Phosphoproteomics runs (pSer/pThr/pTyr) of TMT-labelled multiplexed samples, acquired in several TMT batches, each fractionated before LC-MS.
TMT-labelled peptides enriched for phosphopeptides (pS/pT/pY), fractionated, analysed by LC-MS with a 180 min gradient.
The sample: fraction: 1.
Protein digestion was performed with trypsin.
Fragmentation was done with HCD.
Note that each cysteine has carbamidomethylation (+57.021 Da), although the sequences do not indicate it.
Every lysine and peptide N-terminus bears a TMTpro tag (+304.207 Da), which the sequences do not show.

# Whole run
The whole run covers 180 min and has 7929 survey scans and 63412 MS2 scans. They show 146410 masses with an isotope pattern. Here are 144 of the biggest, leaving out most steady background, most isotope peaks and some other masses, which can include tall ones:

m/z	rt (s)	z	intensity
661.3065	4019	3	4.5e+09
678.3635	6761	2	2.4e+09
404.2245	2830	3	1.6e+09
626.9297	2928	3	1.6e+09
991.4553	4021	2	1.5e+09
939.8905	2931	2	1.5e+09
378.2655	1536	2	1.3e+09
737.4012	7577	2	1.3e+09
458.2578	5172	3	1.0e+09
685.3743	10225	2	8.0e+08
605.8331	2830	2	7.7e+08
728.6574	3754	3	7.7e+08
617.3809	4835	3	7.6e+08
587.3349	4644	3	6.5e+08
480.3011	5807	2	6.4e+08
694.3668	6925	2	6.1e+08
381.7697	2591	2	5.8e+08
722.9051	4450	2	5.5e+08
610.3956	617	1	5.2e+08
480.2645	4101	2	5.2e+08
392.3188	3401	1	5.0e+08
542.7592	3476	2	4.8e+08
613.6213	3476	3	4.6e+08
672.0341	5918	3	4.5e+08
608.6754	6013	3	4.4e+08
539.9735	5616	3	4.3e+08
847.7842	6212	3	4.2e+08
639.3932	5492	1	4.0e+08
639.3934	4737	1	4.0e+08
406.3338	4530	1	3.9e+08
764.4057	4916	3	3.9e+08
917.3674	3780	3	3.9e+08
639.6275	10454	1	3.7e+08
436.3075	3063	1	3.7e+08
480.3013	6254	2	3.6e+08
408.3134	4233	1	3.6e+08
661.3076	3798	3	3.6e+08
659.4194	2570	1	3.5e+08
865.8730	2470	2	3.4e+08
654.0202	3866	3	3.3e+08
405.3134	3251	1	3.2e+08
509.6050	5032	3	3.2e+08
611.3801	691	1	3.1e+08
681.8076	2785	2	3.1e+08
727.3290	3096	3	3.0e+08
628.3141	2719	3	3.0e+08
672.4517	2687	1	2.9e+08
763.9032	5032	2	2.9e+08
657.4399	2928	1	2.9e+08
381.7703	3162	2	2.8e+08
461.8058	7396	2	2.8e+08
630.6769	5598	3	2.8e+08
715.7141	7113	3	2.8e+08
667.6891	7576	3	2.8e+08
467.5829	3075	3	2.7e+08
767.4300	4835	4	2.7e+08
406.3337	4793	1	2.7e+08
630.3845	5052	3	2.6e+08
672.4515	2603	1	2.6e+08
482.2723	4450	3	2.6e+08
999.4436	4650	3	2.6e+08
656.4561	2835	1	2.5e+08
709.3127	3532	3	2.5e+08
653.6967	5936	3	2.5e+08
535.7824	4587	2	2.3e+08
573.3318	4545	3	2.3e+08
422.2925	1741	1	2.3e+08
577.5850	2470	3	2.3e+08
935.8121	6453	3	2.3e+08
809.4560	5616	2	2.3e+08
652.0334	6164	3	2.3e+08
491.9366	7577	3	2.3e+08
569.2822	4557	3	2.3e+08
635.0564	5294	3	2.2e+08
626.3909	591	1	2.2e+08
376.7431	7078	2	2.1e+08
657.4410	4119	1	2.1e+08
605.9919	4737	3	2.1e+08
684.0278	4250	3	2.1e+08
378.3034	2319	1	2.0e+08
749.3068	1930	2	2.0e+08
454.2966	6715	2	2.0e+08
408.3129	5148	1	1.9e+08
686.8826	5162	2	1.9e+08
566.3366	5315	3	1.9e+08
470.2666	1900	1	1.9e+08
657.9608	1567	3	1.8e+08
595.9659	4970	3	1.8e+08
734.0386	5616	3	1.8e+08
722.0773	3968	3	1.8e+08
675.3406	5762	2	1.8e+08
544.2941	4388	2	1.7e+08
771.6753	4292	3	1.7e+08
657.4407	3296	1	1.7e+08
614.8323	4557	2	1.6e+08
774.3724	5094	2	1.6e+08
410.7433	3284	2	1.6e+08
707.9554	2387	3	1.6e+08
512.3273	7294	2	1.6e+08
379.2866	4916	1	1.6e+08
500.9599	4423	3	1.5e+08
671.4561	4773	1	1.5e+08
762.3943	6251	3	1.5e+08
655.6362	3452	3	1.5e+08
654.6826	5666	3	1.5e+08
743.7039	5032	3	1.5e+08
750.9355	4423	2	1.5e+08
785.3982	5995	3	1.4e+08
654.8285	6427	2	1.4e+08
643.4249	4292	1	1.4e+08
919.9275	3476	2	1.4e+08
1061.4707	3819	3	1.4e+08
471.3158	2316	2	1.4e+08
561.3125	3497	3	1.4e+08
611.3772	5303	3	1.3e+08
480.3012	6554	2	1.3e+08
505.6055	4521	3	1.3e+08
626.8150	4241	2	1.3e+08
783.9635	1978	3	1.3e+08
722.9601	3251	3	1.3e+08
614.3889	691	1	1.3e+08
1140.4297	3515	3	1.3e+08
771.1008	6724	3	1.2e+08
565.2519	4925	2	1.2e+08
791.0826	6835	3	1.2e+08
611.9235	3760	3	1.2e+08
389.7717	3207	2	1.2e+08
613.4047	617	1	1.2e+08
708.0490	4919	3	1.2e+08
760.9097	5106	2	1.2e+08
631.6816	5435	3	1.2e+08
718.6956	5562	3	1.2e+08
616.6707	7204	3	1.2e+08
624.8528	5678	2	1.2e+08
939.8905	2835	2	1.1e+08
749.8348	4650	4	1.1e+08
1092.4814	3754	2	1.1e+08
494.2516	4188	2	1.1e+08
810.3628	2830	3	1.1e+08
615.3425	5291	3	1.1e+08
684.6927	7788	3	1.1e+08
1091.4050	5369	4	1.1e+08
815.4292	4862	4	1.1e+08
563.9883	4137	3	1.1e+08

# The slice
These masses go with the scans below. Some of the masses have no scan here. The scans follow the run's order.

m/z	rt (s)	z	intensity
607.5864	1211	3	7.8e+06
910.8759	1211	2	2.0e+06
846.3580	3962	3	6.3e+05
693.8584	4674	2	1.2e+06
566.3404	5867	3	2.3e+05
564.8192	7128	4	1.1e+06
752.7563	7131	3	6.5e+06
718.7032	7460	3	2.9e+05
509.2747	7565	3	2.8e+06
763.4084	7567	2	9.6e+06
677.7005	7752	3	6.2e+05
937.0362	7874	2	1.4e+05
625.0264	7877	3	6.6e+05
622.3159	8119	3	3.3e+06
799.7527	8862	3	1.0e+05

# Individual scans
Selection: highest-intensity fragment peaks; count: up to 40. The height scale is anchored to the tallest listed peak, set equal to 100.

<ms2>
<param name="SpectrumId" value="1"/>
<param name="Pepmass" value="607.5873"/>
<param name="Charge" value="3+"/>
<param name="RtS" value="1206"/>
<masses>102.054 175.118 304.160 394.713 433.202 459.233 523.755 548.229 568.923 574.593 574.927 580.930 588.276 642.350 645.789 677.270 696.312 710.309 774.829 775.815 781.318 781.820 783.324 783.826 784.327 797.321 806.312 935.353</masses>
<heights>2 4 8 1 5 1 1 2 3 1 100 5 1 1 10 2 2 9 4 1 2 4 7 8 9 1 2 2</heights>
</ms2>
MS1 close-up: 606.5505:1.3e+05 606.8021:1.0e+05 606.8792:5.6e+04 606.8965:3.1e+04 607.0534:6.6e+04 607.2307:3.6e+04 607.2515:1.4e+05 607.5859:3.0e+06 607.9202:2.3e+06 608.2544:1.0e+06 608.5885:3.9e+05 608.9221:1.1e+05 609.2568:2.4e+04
Assigned peaks: y1 +R at 175.118; y2 +E at 304.160; y3 +E at 433.202; y4 +D at 548.229; y5 +E at 677.270; y6 +E at 806.312; y7 +E at 935.353; b4-H3PO4++ at 394.713; b5-H3PO4++ at 459.233; b6-H3PO4++ at 523.755; b7-H3PO4++ at 588.276; b8-H3PO4++ at 645.789; b9-H3PO4++ at 710.309; b10-H3PO4++ at 774.829; prec-H3PO4+++ at 574.927; imm. E at 102.054
Possible identities:
- S(ph)REEEEEDEER	fairly high, 95%

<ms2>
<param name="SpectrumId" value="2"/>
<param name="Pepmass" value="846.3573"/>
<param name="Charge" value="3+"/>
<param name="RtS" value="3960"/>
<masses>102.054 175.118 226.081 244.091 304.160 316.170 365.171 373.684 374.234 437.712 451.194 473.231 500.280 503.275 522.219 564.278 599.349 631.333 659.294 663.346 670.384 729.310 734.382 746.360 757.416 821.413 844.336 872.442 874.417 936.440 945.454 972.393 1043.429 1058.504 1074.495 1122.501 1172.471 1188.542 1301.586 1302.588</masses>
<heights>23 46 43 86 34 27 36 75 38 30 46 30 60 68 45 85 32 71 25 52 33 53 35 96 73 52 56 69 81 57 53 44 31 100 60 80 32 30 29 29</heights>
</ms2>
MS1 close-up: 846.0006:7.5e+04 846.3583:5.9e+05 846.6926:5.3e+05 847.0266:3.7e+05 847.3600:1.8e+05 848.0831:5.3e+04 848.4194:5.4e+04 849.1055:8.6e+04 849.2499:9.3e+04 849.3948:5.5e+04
Assigned peaks: y1 +R at 175.118; y2 +E at 304.160; y3 +M(ox) at 451.194; y4 +L at 564.278; y5 +V at 663.346; y6 +A at 734.382; y7 +S at 821.413; y8 +D at 936.440; y10 +GE at 1122.501; b3 +S(ph)EQ at 729.310; b4 +D at 844.336; b5 +Q at 972.393; b6 +A at 1043.429; b7 +E at 1172.471; y4-CH4SO at 500.280; y5-CH4SO at 599.349; y6-CH4SO at 670.384; y7-CH4SO at 757.416; y8-CH4SO at 872.442; y10-CH4SO at 1058.504; y12-CH4SO at 1301.586; b2-H3PO4 at 503.275; b3-H3PO4 at 631.333; b4-H3PO4 at 746.360; b5-H3PO4 at 874.417; b6-H3PO4 at 945.454; b7-H3PO4 at 1074.495; b8-H3PO4 at 1188.542; int. QD at 244.091; imm. E at 102.054; y12-CH4SO iso1 at 1302.588
Possible identities:
- S(ph)EQDQAENEGEDSAVLM(ox)ER	high, 99%

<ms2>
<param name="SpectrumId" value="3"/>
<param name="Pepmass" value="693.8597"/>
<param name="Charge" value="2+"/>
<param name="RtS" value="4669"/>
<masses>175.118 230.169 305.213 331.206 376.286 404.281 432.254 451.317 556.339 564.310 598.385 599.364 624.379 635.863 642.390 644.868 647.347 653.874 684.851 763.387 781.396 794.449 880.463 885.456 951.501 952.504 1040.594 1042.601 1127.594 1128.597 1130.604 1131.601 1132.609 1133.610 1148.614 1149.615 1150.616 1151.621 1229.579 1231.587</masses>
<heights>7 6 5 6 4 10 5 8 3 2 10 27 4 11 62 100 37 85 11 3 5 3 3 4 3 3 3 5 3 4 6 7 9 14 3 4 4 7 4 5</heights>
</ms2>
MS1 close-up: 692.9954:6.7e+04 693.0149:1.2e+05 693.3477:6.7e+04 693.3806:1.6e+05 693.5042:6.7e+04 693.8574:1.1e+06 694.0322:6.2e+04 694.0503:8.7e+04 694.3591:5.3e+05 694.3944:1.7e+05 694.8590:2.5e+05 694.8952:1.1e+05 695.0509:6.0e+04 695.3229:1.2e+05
Assigned peaks: y1 +R at 175.118; y3 +GV at 331.206; y4 +T at 432.254; y6 +PL at 642.390; b1 +V at 404.281; b2 +C at 564.310; y6-H2O at 624.379; y8-H3PO4 at 885.456; b3-H3PO4 at 647.347; a1 at 376.286; prec-H3PO4++ at 644.868; prec-H2O++ at 684.851; cleaved tag at 305.213
Possible identities:
- VCT(ph)PLTGVR	high, 99%

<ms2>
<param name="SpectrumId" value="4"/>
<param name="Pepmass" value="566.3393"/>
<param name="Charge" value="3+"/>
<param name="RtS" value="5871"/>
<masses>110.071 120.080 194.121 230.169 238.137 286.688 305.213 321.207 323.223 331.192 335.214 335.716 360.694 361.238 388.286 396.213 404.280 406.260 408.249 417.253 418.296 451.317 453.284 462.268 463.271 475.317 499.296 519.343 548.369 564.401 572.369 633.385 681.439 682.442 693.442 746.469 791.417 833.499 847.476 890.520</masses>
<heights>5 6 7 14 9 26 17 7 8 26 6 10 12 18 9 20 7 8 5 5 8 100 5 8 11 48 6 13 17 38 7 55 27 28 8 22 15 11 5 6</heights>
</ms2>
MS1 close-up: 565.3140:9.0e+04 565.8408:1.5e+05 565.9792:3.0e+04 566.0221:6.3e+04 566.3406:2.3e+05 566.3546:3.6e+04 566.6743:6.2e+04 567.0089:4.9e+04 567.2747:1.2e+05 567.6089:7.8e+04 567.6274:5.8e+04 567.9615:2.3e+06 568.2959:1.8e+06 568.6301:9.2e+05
Assigned peaks: y1 +K at 451.317; y2 +L at 564.401; y3 +E at 693.442; b1 +T at 406.260; b2 +L at 519.343; b3 +N at 633.385; b4 +L at 746.469; b5 +S at 833.499; b6 +G at 890.520; y5-NH3 at 847.476; cleaved tag at 305.213
Possible identities:
- TLNLSGNELK	high, 99%

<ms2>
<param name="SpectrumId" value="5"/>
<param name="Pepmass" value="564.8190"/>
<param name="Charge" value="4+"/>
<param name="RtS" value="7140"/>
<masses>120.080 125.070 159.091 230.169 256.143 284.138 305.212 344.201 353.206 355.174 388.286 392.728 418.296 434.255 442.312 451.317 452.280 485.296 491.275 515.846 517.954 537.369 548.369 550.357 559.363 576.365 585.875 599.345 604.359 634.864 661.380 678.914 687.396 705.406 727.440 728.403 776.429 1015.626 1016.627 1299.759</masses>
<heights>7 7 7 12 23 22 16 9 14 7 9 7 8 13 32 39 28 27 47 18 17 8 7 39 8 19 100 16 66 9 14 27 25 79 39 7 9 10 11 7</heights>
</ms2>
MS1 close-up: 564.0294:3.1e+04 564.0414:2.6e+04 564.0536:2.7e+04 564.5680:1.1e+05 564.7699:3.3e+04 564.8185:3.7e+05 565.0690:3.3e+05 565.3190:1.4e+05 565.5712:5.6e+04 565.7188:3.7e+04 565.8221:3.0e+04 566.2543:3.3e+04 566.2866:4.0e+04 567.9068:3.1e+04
Assigned peaks: y1 +K at 451.317; y2++ +K at 442.312; y3++ +F at 515.846; y4++ +S(ph) at 599.345; y5++ +A at 634.864; y7++ +PW at 776.429; y7+++ at 517.954; b1 +E at 434.255; b2 +G at 491.275; b3 +I at 604.359; b4 +T at 705.406; y4-H3PO4++ at 550.357; y5-H3PO4++ at 585.875; y6-H3PO4++ at 678.914; y7-H3PO4++ at 727.440; b4-H2O at 687.396; a3 at 576.365; int. PW-CO at 256.143; int. PW at 284.138; int. PWA at 355.174; imm. F at 120.080; imm. W at 159.091; cleaved tag at 305.212
Possible identities:
- EGITPWAS(ph)FKK	high, 99%

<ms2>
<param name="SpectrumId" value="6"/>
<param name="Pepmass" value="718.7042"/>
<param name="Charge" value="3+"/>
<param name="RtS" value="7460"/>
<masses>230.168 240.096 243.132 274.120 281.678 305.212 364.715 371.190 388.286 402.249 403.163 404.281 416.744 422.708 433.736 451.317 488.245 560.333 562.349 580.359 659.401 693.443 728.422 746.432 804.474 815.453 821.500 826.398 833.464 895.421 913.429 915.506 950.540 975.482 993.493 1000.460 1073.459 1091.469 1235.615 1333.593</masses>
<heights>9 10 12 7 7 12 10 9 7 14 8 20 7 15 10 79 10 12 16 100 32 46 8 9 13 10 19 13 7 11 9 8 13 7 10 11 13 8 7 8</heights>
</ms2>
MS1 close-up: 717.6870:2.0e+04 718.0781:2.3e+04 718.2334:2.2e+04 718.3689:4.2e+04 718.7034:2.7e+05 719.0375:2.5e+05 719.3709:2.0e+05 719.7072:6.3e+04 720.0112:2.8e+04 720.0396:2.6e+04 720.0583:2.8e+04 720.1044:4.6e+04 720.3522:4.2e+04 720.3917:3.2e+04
Assigned peaks: y1 +K at 451.317; y2 +E at 580.359; y3 +L at 693.443; y4 +Q at 821.500; y5 +E at 950.540; b1 +V at 404.281; b7 at 1091.469; b9 +LE at 1333.593; y2-H2O at 562.349; y2-H2O++ at 281.678; y4-NH3 at 804.474; y4-H2O++ at 402.249; b3-H3PO4 at 560.333; b4-H3PO4 at 659.401; b5-H3PO4 at 746.432; b5-H2O at 826.398; b6-H3PO4 at 833.464; b6-H2O at 913.429; b7-H3PO4 at 993.493; b7-H2O at 1073.459; b9-H3PO4 at 1235.615; int. LE at 243.132; int. CL at 274.120; int. LEQ at 371.190; int. CLE at 403.163; cleaved tag at 305.212
Possible identities:
- VSS(ph)VSSCLEQLEK	medium, 65%
- VS(ph)SVSSCLEQLEK	very low, 30%

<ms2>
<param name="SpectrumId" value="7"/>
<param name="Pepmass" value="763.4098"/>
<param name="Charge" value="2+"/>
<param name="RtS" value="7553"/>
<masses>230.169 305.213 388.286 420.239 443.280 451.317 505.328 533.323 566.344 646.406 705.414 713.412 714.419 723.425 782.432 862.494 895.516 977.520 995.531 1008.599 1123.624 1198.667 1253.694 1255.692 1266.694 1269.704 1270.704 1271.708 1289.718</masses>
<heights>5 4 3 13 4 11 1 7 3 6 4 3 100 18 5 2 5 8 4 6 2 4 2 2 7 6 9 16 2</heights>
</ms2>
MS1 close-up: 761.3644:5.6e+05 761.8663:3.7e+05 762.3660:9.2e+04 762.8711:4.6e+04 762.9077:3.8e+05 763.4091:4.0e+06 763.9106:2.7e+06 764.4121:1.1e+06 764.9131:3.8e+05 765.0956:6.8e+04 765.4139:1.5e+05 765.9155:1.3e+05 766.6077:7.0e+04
Assigned peaks: y1 +K at 451.317; y2 +D at 566.344; y3 +F at 713.412; b1 +D at 420.239; b2 +I at 533.323; b3 +L at 646.406; y4-H3PO4 at 782.432; y5-H3PO4 at 895.516; y6-H3PO4 at 1008.599; b5-H3PO4 at 862.494; b6-H3PO4 at 977.520; a2 at 505.328; prec-H3PO4++ at 714.419; cleaved tag at 305.213
Possible identities:
- DILS(ph)FDK	high, 99%

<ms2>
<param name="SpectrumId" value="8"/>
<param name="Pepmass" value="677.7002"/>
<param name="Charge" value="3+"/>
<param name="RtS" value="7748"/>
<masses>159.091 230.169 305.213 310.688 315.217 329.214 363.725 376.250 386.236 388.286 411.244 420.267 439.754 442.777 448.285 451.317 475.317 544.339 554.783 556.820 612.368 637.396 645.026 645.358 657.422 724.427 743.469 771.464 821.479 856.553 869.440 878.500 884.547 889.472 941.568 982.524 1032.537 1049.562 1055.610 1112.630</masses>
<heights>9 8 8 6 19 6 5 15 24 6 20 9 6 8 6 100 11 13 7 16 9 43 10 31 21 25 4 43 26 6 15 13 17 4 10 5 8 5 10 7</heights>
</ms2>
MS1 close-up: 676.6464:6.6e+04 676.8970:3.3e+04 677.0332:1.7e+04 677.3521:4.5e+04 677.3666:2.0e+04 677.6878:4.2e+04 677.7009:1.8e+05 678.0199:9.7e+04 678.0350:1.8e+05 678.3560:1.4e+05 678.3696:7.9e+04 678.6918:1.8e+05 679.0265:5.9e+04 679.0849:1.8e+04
Assigned peaks: y1 +K at 451.317; y2 +W at 637.396; y3 +S at 724.427; y4 +P at 821.479; y4++ at 411.244; y5 +G at 878.500; y5++ at 439.754; y7 +GN at 1049.562; b1 +A at 376.250; b2 +V at 475.317; b5 +S(ph)LN at 869.440; b6 +L at 982.524; y2-NH3++ at 310.688; y7-NH3 at 1032.537; b3-H3PO4 at 544.339; b4-H3PO4 at 657.422; b5-H3PO4 at 771.464; b6-H3PO4 at 884.547; b7-H3PO4 at 941.568; b8-H3PO4 at 1055.610; b9-H3PO4 at 1112.630; imm. W at 159.091; cleaved tag at 305.213
Possible identities:
- AVS(ph)LNLGNGPSWK	high, 99%

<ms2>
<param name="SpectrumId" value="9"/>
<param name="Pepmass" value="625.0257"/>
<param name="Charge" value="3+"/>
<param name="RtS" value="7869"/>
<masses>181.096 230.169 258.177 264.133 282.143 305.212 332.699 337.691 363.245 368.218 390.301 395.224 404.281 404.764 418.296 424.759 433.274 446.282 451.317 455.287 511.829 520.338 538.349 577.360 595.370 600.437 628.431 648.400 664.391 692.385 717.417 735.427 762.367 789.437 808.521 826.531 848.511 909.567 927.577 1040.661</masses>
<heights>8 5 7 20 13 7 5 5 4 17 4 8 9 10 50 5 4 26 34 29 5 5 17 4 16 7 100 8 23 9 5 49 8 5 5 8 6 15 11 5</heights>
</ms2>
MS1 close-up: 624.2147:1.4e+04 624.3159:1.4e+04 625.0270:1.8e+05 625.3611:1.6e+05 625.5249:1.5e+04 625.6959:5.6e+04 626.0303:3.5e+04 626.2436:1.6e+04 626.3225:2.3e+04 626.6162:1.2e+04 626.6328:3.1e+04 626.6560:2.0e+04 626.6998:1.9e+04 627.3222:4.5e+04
Assigned peaks: y1 +K at 451.317; y2 +S at 538.349; y3 +G at 595.370; y4 +S(ph) at 762.367; b1 +I at 418.296; b3 +PL at 628.431; b5 +PT at 826.531; b6 +T at 927.577; b7 +L at 1040.661; y2-H2O at 520.338; y3-H2O at 577.360; y4-H3PO4 at 664.391; y4-H3PO4++ at 332.699; y5-H3PO4 at 735.427; y5-H3PO4++ at 368.218; y6-H3PO4 at 848.511; y6-H3PO4++ at 424.759; b5-H2O at 808.521; b6-H2O at 909.567; a1 at 390.301; a3 at 600.437; cleaved tag at 305.212
Possible identities:
- IPLPTTLAS(ph)GSK	high, 99%

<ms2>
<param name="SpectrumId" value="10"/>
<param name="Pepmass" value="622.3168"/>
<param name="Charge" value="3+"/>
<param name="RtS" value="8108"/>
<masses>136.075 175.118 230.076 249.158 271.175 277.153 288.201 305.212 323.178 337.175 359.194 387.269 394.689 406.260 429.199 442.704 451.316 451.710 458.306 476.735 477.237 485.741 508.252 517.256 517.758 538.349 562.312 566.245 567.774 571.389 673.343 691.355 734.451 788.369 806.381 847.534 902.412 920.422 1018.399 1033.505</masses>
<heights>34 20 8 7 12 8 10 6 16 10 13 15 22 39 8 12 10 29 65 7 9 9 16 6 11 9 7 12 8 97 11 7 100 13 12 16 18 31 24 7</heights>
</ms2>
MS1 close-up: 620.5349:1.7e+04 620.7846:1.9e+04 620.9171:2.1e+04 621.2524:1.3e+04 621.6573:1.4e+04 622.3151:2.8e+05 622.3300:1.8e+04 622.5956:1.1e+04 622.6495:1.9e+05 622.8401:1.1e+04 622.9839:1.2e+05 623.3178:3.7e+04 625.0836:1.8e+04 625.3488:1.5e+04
Assigned peaks: y1 +R at 175.118; y2 +L at 288.201; y3 +V at 387.269; y4 +A at 458.306; y5 +L at 571.389; y6 +Y at 734.451; y7 +L at 847.534; b1 +T at 406.260; b6 at 1018.399; y2-NH3 at 271.175; b3-H3PO4 at 562.312; b4-H3PO4 at 691.355; b5-H3PO4 at 806.381; b6-H3PO4 at 920.422; b7-H3PO4 at 1033.505; int. DN at 230.076; int. LY-CO at 249.158; int. LY at 277.153; imm. Y at 136.075; cleaved tag at 305.212
Possible identities:
- TSS(ph)EDNLYLAVLR	low, 60%
- TS(ph)SEDNLYLAVLR	very low, 35%

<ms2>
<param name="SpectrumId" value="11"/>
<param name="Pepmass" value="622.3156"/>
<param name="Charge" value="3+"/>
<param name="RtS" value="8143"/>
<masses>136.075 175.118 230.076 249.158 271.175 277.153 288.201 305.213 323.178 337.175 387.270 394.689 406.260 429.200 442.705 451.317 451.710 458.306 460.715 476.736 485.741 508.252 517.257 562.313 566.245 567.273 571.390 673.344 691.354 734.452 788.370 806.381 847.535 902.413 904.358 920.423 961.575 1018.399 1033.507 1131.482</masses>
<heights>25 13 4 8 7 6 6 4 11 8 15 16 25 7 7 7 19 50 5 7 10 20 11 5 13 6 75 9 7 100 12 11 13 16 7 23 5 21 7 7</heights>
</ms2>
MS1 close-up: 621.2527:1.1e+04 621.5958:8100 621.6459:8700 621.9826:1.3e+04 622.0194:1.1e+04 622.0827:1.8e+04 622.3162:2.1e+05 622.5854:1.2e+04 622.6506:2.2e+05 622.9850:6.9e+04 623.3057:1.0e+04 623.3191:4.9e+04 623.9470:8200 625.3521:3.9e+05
Assigned peaks: y1 +R at 175.118; y2 +L at 288.201; y3 +V at 387.270; y4 +A at 458.306; y5 +L at 571.390; y6 +Y at 734.452; y7 +L at 847.535; y8 +N at 961.575; b1 +T at 406.260; b5 at 904.358; b6 +N at 1018.399; b7 +L at 1131.482; y2-NH3 at 271.175; b3-H3PO4 at 562.313; b4-H3PO4 at 691.354; b5-H3PO4 at 806.381; b6-H3PO4 at 920.423; b7-H3PO4 at 1033.507; int. DN at 230.076; int. LY-CO at 249.158; int. LY at 277.153; imm. Y at 136.075; cleaved tag at 305.213
Possible identities:
- TS(ph)SEDNLYLAVLR	low, 50%
- TSS(ph)EDNLYLAVLR	low, 45%

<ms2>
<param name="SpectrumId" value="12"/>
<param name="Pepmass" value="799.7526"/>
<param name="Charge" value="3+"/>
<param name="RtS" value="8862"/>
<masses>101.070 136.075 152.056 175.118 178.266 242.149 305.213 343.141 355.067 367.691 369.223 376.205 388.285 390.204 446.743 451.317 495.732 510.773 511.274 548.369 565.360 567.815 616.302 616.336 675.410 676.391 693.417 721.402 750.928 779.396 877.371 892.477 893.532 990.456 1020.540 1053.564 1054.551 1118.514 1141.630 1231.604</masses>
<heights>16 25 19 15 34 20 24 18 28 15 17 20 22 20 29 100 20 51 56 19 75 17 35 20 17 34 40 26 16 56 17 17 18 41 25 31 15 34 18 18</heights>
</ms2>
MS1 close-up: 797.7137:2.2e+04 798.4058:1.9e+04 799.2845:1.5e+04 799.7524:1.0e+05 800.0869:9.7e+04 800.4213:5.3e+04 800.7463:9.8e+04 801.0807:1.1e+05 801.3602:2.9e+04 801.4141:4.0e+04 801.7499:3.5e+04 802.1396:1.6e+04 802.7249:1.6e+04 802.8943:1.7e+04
Assigned peaks: y1 +K at 451.317; y2 +N at 565.360; y3 +Q at 693.417; y5 +SL at 893.532; y6 +C at 1053.564; b4 at 877.371; b5 +L at 990.456; b6 +Q at 1118.514; b7 +L at 1231.604; y3-H2O at 675.410; y3-NH3 at 676.391; b3-H3PO4 at 616.336; b4-H3PO4 at 779.396; b5-H3PO4 at 892.477; b6-H3PO4 at 1020.540; int. LQ at 242.149; imm. Q at 101.070; imm. Y at 136.075; cleaved tag at 305.213
Possible identities:
- NQS(ph)YLQLLCSLQNK	fairly high, 95%

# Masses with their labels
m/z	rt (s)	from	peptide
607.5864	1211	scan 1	S(ph)REEEEEDEER
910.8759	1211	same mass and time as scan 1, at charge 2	S(ph)REEEEEDEER
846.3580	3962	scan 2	S(ph)EQDQAENEGEDSAVLM(ox)ER
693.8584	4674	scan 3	VCT(ph)PLTGVR
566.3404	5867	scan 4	TLNLSGNELK
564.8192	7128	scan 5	EGITPWAS(ph)FKK
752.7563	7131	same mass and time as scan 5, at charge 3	EGITPWAS(ph)FKK
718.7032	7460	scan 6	VSS(ph)VSSCLEQLEK (site uncertain)
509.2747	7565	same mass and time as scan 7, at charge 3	DILS(ph)FDK
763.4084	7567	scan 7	DILS(ph)FDK
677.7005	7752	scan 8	AVS(ph)LNLGNGPSWK
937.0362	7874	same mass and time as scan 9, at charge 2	IPLPTTLAS(ph)GSK
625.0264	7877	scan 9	IPLPTTLAS(ph)GSK
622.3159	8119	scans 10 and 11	TSS(ph)EDNLYLAVLR (site uncertain)
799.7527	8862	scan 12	NQS(ph)YLQLLCSLQNK